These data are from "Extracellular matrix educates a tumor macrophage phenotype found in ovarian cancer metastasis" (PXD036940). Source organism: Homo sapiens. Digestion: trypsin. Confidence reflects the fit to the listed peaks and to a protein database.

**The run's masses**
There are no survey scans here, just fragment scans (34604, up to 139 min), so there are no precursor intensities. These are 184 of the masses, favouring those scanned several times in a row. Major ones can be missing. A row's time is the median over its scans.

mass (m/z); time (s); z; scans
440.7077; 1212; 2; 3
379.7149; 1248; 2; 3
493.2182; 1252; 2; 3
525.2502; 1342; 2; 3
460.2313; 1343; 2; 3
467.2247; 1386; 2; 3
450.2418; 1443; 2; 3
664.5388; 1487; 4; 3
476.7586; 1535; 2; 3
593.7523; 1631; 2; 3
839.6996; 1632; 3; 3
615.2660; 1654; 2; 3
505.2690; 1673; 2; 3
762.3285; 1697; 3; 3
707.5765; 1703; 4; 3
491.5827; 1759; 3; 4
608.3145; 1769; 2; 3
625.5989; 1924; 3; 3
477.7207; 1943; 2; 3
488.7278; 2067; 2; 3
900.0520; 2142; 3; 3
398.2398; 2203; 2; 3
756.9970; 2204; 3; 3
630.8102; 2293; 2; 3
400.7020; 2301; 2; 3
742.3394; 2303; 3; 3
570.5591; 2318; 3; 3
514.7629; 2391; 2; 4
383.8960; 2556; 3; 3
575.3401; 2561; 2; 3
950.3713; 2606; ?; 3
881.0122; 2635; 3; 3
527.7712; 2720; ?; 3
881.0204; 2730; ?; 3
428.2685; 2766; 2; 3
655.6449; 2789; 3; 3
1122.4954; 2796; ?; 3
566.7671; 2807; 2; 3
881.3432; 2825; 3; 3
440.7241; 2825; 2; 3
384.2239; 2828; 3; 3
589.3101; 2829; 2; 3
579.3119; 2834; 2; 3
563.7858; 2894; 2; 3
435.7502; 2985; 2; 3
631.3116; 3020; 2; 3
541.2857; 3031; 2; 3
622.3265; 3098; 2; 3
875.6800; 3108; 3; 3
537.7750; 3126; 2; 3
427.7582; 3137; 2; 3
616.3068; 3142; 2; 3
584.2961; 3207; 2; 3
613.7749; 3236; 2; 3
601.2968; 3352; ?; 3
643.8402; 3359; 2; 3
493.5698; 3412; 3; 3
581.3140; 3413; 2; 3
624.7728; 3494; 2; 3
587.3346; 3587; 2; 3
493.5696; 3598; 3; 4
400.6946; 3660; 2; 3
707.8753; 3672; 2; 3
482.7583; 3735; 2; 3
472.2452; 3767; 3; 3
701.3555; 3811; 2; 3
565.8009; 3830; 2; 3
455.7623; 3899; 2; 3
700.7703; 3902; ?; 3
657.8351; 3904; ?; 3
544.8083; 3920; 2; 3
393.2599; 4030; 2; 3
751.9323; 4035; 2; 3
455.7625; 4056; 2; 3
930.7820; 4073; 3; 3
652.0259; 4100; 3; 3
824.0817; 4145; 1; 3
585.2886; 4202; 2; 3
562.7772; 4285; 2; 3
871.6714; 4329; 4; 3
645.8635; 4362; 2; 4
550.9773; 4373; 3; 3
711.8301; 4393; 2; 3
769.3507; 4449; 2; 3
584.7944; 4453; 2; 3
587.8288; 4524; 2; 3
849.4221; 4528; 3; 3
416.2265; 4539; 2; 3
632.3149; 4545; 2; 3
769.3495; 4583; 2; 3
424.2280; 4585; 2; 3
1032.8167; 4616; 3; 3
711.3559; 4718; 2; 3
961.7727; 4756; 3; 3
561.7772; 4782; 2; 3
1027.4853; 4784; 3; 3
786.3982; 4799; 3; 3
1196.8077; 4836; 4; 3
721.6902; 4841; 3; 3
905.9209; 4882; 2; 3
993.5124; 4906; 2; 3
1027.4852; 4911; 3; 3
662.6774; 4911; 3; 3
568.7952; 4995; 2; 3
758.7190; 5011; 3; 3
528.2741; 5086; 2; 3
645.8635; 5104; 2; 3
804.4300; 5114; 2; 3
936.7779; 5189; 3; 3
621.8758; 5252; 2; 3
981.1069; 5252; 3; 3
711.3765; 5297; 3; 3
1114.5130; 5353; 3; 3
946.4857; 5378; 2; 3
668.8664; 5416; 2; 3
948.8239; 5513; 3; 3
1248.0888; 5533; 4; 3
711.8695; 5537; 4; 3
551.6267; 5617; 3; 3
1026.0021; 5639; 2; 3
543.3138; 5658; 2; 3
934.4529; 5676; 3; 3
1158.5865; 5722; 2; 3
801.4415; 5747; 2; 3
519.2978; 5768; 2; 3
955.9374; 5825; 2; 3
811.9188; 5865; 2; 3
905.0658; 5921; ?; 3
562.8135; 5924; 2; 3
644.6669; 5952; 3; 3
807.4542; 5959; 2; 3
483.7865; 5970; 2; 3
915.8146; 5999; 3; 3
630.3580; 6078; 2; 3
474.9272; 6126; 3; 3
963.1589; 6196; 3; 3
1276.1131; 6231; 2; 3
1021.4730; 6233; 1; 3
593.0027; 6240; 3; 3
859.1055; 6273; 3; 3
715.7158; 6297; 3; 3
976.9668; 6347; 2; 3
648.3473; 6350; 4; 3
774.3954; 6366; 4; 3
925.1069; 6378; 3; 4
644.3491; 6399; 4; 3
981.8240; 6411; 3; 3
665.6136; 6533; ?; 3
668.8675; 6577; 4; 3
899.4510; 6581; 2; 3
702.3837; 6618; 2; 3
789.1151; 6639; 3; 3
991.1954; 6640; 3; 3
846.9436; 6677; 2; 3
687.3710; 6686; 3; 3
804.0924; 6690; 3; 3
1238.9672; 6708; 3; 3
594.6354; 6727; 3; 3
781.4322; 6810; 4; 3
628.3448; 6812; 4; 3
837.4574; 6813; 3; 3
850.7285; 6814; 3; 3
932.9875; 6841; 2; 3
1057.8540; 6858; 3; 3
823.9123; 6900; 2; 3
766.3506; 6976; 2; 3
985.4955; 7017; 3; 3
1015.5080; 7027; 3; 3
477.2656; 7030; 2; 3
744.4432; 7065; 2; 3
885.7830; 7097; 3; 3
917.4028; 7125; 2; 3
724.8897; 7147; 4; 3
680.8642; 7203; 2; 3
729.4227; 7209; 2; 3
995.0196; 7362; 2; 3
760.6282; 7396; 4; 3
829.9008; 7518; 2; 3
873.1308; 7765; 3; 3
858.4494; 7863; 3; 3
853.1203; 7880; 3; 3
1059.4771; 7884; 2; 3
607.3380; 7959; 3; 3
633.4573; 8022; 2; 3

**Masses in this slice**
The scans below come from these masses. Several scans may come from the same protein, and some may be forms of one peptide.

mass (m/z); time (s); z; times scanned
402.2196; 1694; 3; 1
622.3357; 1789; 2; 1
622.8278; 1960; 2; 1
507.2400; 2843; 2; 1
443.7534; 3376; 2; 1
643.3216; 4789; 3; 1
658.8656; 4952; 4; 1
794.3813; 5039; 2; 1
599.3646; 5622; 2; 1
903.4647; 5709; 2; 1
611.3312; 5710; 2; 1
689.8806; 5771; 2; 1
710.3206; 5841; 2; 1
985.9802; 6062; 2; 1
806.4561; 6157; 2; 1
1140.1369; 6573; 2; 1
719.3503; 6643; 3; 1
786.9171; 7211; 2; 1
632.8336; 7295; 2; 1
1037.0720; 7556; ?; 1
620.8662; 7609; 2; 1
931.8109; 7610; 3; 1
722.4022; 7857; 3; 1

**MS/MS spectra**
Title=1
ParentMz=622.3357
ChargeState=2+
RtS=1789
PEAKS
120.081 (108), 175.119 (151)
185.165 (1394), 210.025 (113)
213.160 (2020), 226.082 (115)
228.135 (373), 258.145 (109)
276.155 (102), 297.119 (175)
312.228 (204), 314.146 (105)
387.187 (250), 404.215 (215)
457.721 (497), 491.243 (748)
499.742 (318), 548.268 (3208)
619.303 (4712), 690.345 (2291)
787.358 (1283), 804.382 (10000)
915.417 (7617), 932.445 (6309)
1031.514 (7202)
Assignment: VLVQNAAGSQEK [99%]
Fragment assignments: 185.17 a(2), 213.16 b(2), 228.14 internal VQ, 258.15 y(2)-H2O, 276.16 y(2), 312.23 b(3), 314.15 internal QNA, 387.19 y(3)-NH3, 404.22 y(3), 457.72 y(9)-H2O++, 491.24 y(4), 548.27 y(5), 619.30 y(6), 690.35 y(7), 787.36 y(8)-NH3, 804.38 y(8), 915.42 y(9)-NH3, 932.45 y(9), 1031.51 y(10)

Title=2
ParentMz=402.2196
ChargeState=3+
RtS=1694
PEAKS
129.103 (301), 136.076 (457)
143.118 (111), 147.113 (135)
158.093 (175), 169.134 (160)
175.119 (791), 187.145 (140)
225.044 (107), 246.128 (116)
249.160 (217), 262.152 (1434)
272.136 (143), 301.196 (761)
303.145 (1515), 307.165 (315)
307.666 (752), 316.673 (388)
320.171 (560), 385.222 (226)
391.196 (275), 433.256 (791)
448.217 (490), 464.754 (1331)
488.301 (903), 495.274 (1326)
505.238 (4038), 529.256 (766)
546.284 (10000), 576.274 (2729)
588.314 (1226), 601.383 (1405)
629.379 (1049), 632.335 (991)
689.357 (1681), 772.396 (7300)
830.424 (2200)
Assignment: IYRPVAGGESR [99%]
Fragment assignments: 136.08 immonium Y, 158.09 y(1)-NH3, 175.12 y(1), 249.16 a(2), 262.15 y(2), 320.17 internal YR, 391.20 y(3), 433.26 b(3), 448.22 y(4), 464.75 y(9)++, 505.24 y(5), 546.28 y(10)++, 576.27 y(6), 601.38 a(5), 629.38 b(5), 772.40 y(8)

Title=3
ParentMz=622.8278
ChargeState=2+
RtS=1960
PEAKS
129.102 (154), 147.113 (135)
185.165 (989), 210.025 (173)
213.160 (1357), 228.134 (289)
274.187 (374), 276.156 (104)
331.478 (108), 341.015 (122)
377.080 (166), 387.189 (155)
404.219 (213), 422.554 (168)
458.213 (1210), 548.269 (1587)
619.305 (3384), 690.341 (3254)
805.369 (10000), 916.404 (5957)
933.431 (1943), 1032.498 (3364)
Compared with scan 1, the neutral mass is about 0.98 Da heavier. The peaks in common include scan 1's b(2), y(2), y(3), y(5), y(6) and y(7). Moved by the same mass: that scan's y(8) to 805.37, y(9) to 933.43, y(10) to 1032.50.
Assignment: VLVQN[Deamidated]AAGSQEK [99%]
Fragment assignments: 129.10 y(1)-H2O, 147.11 y(1), 185.17 a(2), 213.16 b(2), 228.13 internal VQ, 276.16 y(2), 387.19 y(3)-NH3, 404.22 y(3), 458.21 y(9)-H2O++, 548.27 y(5), 619.31 y(6), 690.34 y(7), 805.37 y(8), 916.40 y(9)-NH3, 933.43 y(9), 1032.50 y(10)

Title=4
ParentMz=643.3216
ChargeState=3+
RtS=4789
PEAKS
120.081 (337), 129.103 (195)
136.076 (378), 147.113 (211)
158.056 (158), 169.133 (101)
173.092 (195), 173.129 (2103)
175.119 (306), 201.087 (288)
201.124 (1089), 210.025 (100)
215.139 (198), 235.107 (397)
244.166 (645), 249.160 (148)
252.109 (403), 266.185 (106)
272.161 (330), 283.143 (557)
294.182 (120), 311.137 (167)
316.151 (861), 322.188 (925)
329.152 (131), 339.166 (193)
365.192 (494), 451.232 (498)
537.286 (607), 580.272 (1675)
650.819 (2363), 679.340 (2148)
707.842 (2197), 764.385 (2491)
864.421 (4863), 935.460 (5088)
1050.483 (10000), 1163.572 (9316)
Assignment: SLAELGGHLDQQVEEFR [99%]
Fragment assignments: 120.08 immonium F, 173.09 internal AE-CO, 173.13 a(2), 175.12 y(1), 201.09 internal AE, 201.12 b(2), 244.17 a(3), 252.11 internal GGH, 272.16 b(3), 322.19 y(2), 365.19 internal LGGH, 451.23 y(3), 580.27 y(4), 650.82 y(10)++, 679.34 y(5), 707.84 y(12)++, 764.39 y(13)++, 864.42 y(15)++, 935.46 y(7), 1050.48 y(8), 1163.57 y(9)

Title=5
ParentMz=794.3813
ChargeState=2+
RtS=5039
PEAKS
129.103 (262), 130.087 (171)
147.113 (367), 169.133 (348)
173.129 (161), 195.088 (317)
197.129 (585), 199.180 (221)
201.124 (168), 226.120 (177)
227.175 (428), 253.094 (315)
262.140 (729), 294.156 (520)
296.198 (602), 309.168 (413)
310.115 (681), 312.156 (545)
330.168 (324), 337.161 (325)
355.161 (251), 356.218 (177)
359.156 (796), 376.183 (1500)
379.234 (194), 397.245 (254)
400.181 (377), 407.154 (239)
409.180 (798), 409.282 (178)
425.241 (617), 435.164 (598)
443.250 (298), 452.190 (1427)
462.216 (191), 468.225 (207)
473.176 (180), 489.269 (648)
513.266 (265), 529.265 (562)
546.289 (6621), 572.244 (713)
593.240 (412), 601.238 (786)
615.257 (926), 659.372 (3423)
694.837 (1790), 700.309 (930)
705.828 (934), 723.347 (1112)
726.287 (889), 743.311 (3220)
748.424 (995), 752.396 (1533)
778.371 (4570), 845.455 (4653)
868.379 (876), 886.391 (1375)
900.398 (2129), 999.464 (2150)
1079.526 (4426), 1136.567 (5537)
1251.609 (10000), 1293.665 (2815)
Assignment: [Carbamyl]-VGHDYQWIGLNDK [85%]
Fragment assignments: 129.10 y(1)-H2O, 130.09 y(1)-NH3, 147.11 y(1), 195.09 internal GH, 253.09 internal HD, 262.14 y(2), 309.17 a(3), 310.12 internal GHD, 337.16 b(3), 359.16 y(3)-NH3, 376.18 y(3), 400.18 internal GLND, 407.15 internal DYQ, 452.19 b(4), 473.18 internal GHDY, 489.27 y(4), 529.27 y(5)-NH3, 546.29 y(5), 593.24 internal DYQW, 615.26 b(5), 659.37 y(6), 694.84 y(11)++, 723.35 y(12)++, 726.29 b(6)-NH3, 743.31 b(6), 845.46 y(7), 1136.57 y(9), 1251.61 y(10)

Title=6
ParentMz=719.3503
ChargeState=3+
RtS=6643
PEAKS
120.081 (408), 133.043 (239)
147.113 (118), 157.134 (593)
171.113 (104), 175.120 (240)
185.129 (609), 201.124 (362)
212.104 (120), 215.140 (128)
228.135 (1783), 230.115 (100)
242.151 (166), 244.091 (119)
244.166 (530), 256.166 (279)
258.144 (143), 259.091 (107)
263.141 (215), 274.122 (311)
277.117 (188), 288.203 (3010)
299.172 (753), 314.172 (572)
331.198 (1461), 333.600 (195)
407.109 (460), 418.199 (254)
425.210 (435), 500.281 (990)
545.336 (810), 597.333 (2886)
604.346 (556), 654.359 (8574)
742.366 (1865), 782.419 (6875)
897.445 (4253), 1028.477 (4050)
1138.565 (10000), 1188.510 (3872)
Assignment: ALEVEEALLC[Carbamidomethyl]MDGAGPPDLR [99%]
Fragment assignments: 133.04 immonium C(cam), 157.13 a(2), 175.12 y(1), 185.13 b(2), 259.09 internal EE, 274.12 internal LC[Carbamidomethyl], 288.20 y(2), 299.17 y(5)++, 314.17 b(3), 407.11 internal C[Carbamidomethyl]MD, 500.28 y(4), 597.33 y(5), 654.36 y(6), 742.37 b(7), 782.42 y(8), 897.45 y(9), 1028.48 y(10), 1188.51 y(11)

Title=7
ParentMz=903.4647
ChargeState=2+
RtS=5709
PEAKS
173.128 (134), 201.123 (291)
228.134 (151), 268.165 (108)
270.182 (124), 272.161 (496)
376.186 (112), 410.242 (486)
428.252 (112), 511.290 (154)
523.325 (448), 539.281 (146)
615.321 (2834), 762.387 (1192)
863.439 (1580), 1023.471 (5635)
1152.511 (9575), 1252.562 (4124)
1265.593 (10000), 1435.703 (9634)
Assignment: SIAVGLLEC[Carbamidomethyl]TFPNTGAR [99%]
Fragment assignments: 173.13 a(2), 201.12 b(2), 228.13 internal AVG, 270.18 internal VGL, 272.16 b(3), 410.24 b(5)-H2O, 428.25 b(5), 523.33 b(6)-H2O, 615.32 y(6), 762.39 y(7), 863.44 y(8), 1023.47 y(9), 1152.51 y(10), 1265.59 y(11), 1435.70 y(13)

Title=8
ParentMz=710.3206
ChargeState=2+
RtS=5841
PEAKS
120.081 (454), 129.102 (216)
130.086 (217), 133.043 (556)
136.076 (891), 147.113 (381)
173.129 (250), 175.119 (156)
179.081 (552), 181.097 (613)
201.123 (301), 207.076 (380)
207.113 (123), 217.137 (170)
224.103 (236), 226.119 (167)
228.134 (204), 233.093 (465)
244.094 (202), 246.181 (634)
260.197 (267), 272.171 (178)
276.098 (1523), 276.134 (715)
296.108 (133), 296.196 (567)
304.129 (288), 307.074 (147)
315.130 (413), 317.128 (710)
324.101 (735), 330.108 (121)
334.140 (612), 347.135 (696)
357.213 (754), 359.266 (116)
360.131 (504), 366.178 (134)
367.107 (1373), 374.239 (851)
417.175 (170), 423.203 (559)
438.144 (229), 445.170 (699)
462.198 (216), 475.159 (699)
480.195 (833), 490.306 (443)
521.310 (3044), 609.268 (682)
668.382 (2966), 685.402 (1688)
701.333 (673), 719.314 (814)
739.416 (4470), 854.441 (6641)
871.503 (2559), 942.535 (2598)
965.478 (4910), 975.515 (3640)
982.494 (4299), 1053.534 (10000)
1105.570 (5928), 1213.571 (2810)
Assignment: [Carbamyl]-YC[Carbamidomethyl]AQDAFFQVK [90%]
Fragment assignments: 120.08 immonium F, 129.10 y(1)-H2O, 130.09 y(1)-NH3, 133.04 immonium C(cam), 136.08 immonium Y, 147.11 y(1), 179.08 a(1), 207.08 b(1), 228.13 internal QV, 244.09 internal QD, 246.18 y(2), 276.13 internal FQ, 315.13 internal AQD, 334.14 internal DAF, 357.21 y(3)-NH3, 360.13 internal C[Carbamidomethyl]AQ, 366.18 internal AFF, 367.11 b(2), 374.24 y(3), 423.20 internal FFQ, 438.14 b(3), 462.20 internal QDAF, 475.16 internal C[Carbamidomethyl]AQD, 521.31 y(4), 668.38 y(5), 739.42 y(6), 854.44 y(7), 965.48 y(8)-NH3, 982.49 y(8), 1053.53 y(9), 1213.57 y(10)

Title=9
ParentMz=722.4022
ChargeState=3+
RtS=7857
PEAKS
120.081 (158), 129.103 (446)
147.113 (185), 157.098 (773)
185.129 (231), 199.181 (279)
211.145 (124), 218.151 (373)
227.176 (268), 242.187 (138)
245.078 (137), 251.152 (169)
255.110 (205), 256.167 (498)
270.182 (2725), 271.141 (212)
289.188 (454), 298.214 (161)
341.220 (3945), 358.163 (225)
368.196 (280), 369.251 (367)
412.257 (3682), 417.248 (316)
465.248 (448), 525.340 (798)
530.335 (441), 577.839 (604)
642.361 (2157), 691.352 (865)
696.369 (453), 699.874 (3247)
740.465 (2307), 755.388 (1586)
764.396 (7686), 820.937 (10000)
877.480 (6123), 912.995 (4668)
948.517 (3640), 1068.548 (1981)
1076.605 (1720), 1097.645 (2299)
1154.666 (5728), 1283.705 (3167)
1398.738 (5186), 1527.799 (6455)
Assignment: [Carbamyl]-LLAALLEDEGGSGRPLLQAAK [75%]
Fragment assignments: 129.10 a(1), 147.11 y(1), 157.10 b(1), 185.13 internal LA, 199.18 internal LL-CO, 211.15 internal PL, 218.15 y(2), 227.18 internal LL, 242.19 a(2), 245.08 internal ED, 256.17 internal LAA, 270.18 b(2), 271.14 internal QAA, 289.19 y(3), 298.21 internal ALL, 341.22 b(3), 358.16 internal LED, 369.25 internal LAAL, 412.26 b(4), 417.25 y(4), 525.34 b(5), 530.34 y(5), 577.84 y(12)++, 642.36 y(13)++, 691.35 y(14)-NH3++, 699.87 y(14)++, 740.47 y(7), 755.39 y(15)-H2O++, 764.40 y(15)++, 820.94 y(16)++, 877.48 y(17)++, 913.00 y(18)++, 948.52 y(19)++, 1097.65 y(11), 1154.67 y(12), 1283.71 y(13), 1398.74 y(14)

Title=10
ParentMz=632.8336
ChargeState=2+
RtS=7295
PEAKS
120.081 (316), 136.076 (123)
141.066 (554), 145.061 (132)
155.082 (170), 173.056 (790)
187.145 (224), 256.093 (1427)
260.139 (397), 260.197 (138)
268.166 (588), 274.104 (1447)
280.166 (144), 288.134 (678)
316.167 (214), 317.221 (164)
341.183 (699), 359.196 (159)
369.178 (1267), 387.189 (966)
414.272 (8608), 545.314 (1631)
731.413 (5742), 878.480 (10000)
Assignment: [Carbamyl]-ETLFSVMPGLK [90%]
Fragment assignments: 120.08 immonium F, 145.06 a(1), 155.08 internal PG, 173.06 b(1), 256.09 b(2)-H2O, 260.20 y(2), 268.17 internal PGL, 274.10 b(2), 317.22 y(3), 359.20 a(3), 369.18 b(3)-H2O, 387.19 b(3), 414.27 y(4), 545.31 y(5), 731.41 y(7), 878.48 y(8)

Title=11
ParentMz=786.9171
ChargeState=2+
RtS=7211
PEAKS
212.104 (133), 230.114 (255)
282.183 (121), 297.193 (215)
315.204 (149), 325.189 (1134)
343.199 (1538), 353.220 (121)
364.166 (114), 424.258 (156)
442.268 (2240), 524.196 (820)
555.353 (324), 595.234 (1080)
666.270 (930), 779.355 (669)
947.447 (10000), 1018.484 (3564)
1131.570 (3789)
Assignment: [Carbamyl]-VSLVLAPALAAC[Carbamidomethyl]GC[Carbamidomethyl]K [80%]
Fragment assignments: 212.10 b(2)-H2O, 230.11 b(2), 282.18 internal LAP, 315.20 a(3), 325.19 b(3)-H2O, 343.20 b(3), 353.22 internal LAPA, 364.17 y(3), 424.26 b(4)-H2O, 442.27 b(4), 524.20 y(4), 555.35 b(5), 595.23 y(5), 666.27 y(6), 779.36 y(7), 947.45 y(9), 1018.48 y(10), 1131.57 y(11)

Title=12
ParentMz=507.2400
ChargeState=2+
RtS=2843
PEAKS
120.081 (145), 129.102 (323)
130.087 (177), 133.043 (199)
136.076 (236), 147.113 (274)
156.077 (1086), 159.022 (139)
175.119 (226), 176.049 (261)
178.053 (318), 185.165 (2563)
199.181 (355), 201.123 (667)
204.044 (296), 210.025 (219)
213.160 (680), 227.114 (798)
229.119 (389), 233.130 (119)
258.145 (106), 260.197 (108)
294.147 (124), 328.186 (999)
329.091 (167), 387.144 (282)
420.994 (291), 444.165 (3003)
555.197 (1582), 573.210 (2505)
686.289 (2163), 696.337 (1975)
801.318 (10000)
Assignment: VIDIEGC[Carbamidomethyl]AH [99%]
Fragment assignments: 133.04 immonium C(cam), 156.08 y(1), 185.17 a(2), 201.12 internal ID-CO, 213.16 b(2), 227.11 y(2), 229.12 internal ID, 328.19 b(3), 387.14 y(3), 444.17 y(4), 555.20 y(5)-H2O, 573.21 y(5), 686.29 y(6), 801.32 y(7)

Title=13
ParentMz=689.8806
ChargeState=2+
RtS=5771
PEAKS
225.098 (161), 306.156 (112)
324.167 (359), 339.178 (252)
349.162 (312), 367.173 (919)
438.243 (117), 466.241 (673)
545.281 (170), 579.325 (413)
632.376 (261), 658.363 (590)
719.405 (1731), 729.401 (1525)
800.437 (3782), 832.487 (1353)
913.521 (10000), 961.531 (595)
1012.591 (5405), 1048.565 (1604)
Assignment: [Carbamyl]-VSHVLAALQAGNR [75%]
Fragment assignments: 225.10 internal SH, 306.16 internal SHV-H2O, 324.17 internal SHV, 339.18 a(3), 349.16 b(3)-H2O, 367.17 b(3), 438.24 a(4), 466.24 b(4), 545.28 y(5), 579.33 b(5), 658.36 y(6), 729.40 y(7), 800.44 y(8), 913.52 y(9), 1012.59 y(10)

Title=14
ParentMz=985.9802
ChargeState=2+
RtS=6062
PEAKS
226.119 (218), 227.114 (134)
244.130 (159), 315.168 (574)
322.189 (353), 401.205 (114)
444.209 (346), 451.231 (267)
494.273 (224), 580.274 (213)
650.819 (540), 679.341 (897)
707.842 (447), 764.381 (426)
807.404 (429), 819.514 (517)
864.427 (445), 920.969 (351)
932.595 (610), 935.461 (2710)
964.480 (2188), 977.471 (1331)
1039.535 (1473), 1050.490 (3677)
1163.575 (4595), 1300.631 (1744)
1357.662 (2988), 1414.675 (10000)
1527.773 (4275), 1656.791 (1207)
Relative to scan 4, this peptide measures about 43.00 Da heavier. The peaks in common include that scan's y(5), y(7), y(8), y(9), y(10)++, y(12)++, y(13)++ and y(15)++. Shifted by that mass: scan 4's b(2) to 244.13, b(3) to 315.17.
Assignment: [Carbamyl]-SLAELGGHLDQQVEEFR [85%]
Fragment assignments: 226.12 b(2)-H2O, 244.13 b(2), 315.17 b(3), 322.19 y(2), 444.21 b(4), 451.23 y(3), 580.27 y(4), 650.82 y(10)++, 679.34 y(5), 707.84 y(12)++, 764.38 y(13)++, 807.40 y(6), 864.43 y(15)++, 920.97 y(16)++, 935.46 y(7), 977.47 parent-NH3++, 1050.49 y(8), 1163.58 y(9), 1300.63 y(10), 1357.66 y(11), 1414.68 y(12), 1527.77 y(13), 1656.79 y(14)

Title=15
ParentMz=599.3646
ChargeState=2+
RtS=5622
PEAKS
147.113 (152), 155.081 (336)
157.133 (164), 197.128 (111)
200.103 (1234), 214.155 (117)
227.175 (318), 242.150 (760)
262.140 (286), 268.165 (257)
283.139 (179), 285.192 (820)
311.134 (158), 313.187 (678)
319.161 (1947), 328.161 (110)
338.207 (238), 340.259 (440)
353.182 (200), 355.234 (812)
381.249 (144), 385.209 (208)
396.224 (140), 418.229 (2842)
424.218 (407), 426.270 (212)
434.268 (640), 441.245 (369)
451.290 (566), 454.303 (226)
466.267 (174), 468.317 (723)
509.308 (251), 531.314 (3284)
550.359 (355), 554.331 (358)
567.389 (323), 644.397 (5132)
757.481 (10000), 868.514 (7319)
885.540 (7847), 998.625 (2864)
Assignment: AGALQLLLVGDK [99%]
Fragment assignments: 147.11 y(1), 200.10 b(3), 214.16 internal LQ-CO, 227.18 internal LL, 242.15 internal LQ, 262.14 y(2), 285.19 a(4), 313.19 b(4), 319.16 y(3), 340.26 internal LLL, 355.23 internal LQL, 385.21 internal LVGD, 418.23 y(4), 424.22 b(5)-NH3, 426.27 internal ALQL, 434.27 y(8)-H2O++, 441.25 b(5), 468.32 internal LQLL, 531.31 y(5), 554.33 b(6), 644.40 y(6), 757.48 y(7), 868.51 y(8)-NH3, 885.54 y(8), 998.63 y(9)

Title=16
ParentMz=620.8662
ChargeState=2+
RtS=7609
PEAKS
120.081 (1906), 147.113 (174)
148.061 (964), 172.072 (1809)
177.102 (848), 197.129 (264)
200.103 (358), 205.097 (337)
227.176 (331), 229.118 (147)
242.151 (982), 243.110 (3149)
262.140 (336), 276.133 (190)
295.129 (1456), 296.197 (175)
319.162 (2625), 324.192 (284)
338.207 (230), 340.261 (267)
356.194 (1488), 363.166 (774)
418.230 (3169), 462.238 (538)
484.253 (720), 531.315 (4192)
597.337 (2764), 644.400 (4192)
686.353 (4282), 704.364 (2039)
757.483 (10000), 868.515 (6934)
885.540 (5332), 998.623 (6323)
Compared with scan 15, the neutral mass is about 43.00 Da heavier. Shared peaks include that scan's y(2), y(3), y(4), y(5), y(6), y(7), y(8) and y(9). Shifted by that mass: scan 15's b(3) to 243.11, b(4) to 356.19, b(5) to 484.25, b(6) to 597.34.
Assignment: [Carbamyl]-AGALQLLLVGDK [85%]
Fragment assignments: 147.11 y(1), 172.07 b(2), 227.18 internal LL, 242.15 internal LQ, 243.11 b(3), 262.14 y(2), 319.16 y(3), 340.26 internal LLL, 356.19 b(4), 418.23 y(4), 484.25 b(5), 531.32 y(5), 597.34 b(6), 644.40 y(6), 757.48 y(7), 868.52 y(8)-NH3, 885.54 y(8), 998.62 y(9)

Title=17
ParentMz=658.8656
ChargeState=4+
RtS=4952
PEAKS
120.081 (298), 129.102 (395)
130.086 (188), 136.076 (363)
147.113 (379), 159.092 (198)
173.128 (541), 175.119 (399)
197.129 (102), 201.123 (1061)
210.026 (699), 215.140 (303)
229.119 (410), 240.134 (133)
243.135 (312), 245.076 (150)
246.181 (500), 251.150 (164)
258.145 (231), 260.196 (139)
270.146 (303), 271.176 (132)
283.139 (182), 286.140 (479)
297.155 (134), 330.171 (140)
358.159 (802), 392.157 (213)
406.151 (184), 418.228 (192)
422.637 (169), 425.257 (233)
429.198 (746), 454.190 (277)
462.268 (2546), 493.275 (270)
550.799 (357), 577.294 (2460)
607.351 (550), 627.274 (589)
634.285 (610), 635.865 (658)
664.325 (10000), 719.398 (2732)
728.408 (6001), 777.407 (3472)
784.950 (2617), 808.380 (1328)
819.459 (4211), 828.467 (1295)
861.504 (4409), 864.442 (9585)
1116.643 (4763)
Assignment: ELLHSALRPVPGQGLSLSISDSSIR [99%]
Fragment assignments: 173.13 internal LS-CO, 175.12 y(1), 197.13 internal PV, 201.12 internal LS, 215.14 a(2), 240.13 internal GLS-H2O, 243.14 b(2), 251.15 internal LH, 258.15 internal GLS, 271.18 y(2)-NH3, 283.14 internal PGQ, 462.27 y(4), 493.28 b(4), 577.29 y(5), 607.35 b(11)++, 635.87 b(12)++, 664.33 y(6), 719.40 b(14)-H2O++, 728.41 b(14)++, 777.41 y(7), 784.95 b(15)++, 819.46 b(16)-H2O++, 828.47 b(16)++, 864.44 y(8), 1116.64 b(10)

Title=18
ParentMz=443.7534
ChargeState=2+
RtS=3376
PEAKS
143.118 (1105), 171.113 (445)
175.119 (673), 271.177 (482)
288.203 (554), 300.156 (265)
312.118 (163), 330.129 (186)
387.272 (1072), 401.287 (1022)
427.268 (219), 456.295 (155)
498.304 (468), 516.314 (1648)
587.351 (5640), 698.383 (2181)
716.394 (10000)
Assignment: GLEAEVLR [99%]
Fragment assignments: 143.12 a(2), 171.11 b(2), 175.12 y(1), 271.18 y(2)-NH3, 288.20 y(2), 300.16 b(3), 312.12 internal EAE-H2O, 330.13 internal EAE, 387.27 y(3), 498.30 y(4)-H2O, 516.31 y(4), 587.35 y(5), 698.38 y(6)-H2O, 716.39 y(6)

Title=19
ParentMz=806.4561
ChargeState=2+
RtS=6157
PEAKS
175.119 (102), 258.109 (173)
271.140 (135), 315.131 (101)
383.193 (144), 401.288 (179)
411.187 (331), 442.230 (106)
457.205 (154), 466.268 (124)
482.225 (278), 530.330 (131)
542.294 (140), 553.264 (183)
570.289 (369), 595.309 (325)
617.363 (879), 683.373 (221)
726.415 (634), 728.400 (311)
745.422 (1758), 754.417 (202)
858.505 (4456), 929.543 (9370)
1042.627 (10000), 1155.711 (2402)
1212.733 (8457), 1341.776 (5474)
Assignment: AAQEGLLALQSELLR [99%]
Fragment assignments: 175.12 y(1), 258.11 internal QE, 271.14 b(3), 315.13 internal QEG, 401.29 y(3), 457.21 b(5), 530.33 y(4), 542.29 a(6), 553.26 b(6)-NH3, 570.29 b(6), 617.36 y(5), 683.37 b(7), 726.42 y(13)-H2O++, 728.40 y(6)-NH3, 745.42 y(6), 754.42 b(8), 858.51 y(7), 929.54 y(8), 1042.63 y(9), 1155.71 y(10), 1212.73 y(11), 1341.78 y(12)

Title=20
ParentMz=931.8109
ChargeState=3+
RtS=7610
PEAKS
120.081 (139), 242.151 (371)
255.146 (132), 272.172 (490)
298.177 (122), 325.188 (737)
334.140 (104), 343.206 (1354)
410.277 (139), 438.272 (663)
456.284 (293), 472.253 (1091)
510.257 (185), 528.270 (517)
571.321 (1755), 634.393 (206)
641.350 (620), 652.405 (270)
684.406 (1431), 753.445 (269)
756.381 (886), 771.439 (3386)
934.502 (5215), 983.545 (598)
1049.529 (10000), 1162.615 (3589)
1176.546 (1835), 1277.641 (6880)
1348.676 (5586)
Assignment: LQTLPVTTEIDSFADIDYSLVEAPR [99%]
Fragment assignments: 120.08 immonium F, 242.15 b(2), 255.15 y(2)-NH3, 272.17 y(2), 298.18 internal PVT, 325.19 b(3)-H2O, 334.14 internal FAD, 343.21 y(3), 438.27 b(4)-H2O, 456.28 b(4), 472.25 y(4), 528.27 internal PVTTE, 571.32 y(5), 634.39 b(6)-H2O, 641.35 internal PVTTEI, 652.41 b(6), 684.41 y(6), 771.44 y(7), 934.50 y(8), 983.55 b(9), 1049.53 y(9), 1162.62 y(10), 1277.64 y(11), 1348.68 y(12)

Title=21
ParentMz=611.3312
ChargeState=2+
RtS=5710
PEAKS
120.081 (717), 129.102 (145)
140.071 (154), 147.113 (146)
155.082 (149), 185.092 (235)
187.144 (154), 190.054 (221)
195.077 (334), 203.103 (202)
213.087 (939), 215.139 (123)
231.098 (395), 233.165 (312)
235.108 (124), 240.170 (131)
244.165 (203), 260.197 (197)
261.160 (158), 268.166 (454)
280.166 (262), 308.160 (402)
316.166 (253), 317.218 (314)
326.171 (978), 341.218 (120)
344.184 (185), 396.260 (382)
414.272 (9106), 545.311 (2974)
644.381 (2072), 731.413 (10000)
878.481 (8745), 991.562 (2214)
Compared with scan 10, this peptide measures about 43.00 Da lighter. Recurring here: that scan's y(2), y(3), y(4), y(5), y(7) and y(8). Moved by the same mass: scan 10's b(2) to 231.10, b(3) to 344.18.
Assignment: ETLFSVMPGLK [99%]
Fragment assignments: 120.08 immonium F, 129.10 y(1)-H2O, 147.11 y(1), 155.08 internal PG, 187.14 internal TL-CO, 203.10 a(2), 213.09 b(2)-H2O, 215.14 internal TL, 231.10 b(2), 233.17 internal LF-CO, 235.11 internal FS, 260.20 y(2), 261.16 internal LF, 268.17 internal PGL, 317.22 y(3), 326.17 b(3)-H2O, 344.18 b(3), 396.26 y(4)-H2O, 414.27 y(4), 545.31 y(5), 644.38 y(6), 731.41 y(7), 878.48 y(8), 991.56 y(9)

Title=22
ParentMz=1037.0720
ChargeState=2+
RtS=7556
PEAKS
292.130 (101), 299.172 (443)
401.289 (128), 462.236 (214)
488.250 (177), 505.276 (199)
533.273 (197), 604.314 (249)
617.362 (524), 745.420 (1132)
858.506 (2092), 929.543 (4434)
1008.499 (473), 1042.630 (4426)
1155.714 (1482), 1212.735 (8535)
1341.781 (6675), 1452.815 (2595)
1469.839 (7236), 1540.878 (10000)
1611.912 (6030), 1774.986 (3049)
Relative to scan 19, this peptide measures about 461.23 Da heavier. Shared peaks include scan 19's y(5), y(6), y(7), y(8), y(9), y(10), y(11) and y(12).
Assignment: GLQYAAQEGLLALQSELLR [99%]
Fragment assignments: 292.13 internal QY, 299.17 b(3), 401.29 y(3), 462.24 b(4), 505.28 a(5), 533.27 b(5), 604.31 b(6), 617.36 y(5), 745.42 y(6), 858.51 y(7), 929.54 y(8), 1042.63 y(9), 1155.71 y(10), 1212.74 y(11), 1341.78 y(12), 1452.82 y(13)-NH3, 1469.84 y(13), 1540.88 y(14), 1611.91 y(15), 1774.99 y(16)

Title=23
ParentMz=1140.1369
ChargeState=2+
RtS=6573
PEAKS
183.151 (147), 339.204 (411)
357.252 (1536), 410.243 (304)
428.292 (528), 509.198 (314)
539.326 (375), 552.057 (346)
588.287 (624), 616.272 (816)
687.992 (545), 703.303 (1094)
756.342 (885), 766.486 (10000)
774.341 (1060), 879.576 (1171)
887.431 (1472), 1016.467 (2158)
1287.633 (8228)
Assignment: IYSN[Deamidated]HSALESLALIPLQAPLK [90%]
Fragment assignments: 339.20 internal PLQ, 357.25 y(3), 410.24 internal PLQA, 428.29 y(4), 539.33 y(5)-NH3, 616.27 b(5), 703.30 b(6), 756.34 b(7)-H2O, 766.49 y(7), 774.34 b(7), 879.58 y(8), 887.43 b(8), 1016.47 b(9), 1287.63 b(12)

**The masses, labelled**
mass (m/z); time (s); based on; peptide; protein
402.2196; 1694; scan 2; IYRPVAGGESR; COL12A1
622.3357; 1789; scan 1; VLVQNAAGSQEK; TLN1
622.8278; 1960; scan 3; VLVQN[Deamidated]AAGSQEK; TLN1
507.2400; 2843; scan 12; VIDIEGC[Carbamidomethyl]AH; CTH
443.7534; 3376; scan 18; GLEAEVLR; MYH14
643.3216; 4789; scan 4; SLAELGGHLDQQVEEFR; APOA4
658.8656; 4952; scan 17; ELLHSALRPVPGQGLSLSISDSSIR; LBP
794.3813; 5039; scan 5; [Carbamyl]-VGHDYQWIGLNDK; VCAN
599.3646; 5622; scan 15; AGALQLLLVGDK; PLTP
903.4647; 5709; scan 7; SIAVGLLEC[Carbamidomethyl]TFPNTGAR; SEC23A
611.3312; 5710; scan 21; ETLFSVMPGLK; ITIH4
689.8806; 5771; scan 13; [Carbamyl]-VSHVLAALQAGNR (uncertain); TLN1, if the peptide is right
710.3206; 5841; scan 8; [Carbamyl]-YC[Carbamidomethyl]AQDAFFQVK; ECH1
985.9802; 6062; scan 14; [Carbamyl]-SLAELGGHLDQQVEEFR; APOA4
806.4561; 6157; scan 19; AAQEGLLALQSELLR; LBP
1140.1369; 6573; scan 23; IYSN[Deamidated]HSALESLALIPLQAPLK; PLTP
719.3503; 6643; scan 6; ALEVEEALLC[Carbamidomethyl]MDGAGPPDLR; TYMP
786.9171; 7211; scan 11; [Carbamyl]-VSLVLAPALAAC[Carbamidomethyl]GC[Carbamidomethyl]K (uncertain); TYMP, if the peptide is right
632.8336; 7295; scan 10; [Carbamyl]-ETLFSVMPGLK; ITIH4
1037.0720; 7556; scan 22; GLQYAAQEGLLALQSELLR; LBP
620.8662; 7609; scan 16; [Carbamyl]-AGALQLLLVGDK; PLTP
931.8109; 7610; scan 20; LQTLPVTTEIDSFADIDYSLVEAPR; LBP
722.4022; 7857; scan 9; [Carbamyl]-LLAALLEDEGGSGRPLLQAAK (uncertain); TLN1, if the peptide is right

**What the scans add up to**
- Scans 15, 16 and 23: 2 peptides of Phospholipid transfer protein (PLTP, P55058). These scans cover residues 283-294 and 395-415 of its 493 residues.
- Scans 17, 19, 20 and 22: 4 peptides of Lipopolysaccharide-binding protein (LBP, P18428). These scans cover residues 38-56, 87-111 and 213-237 of its 481 residues.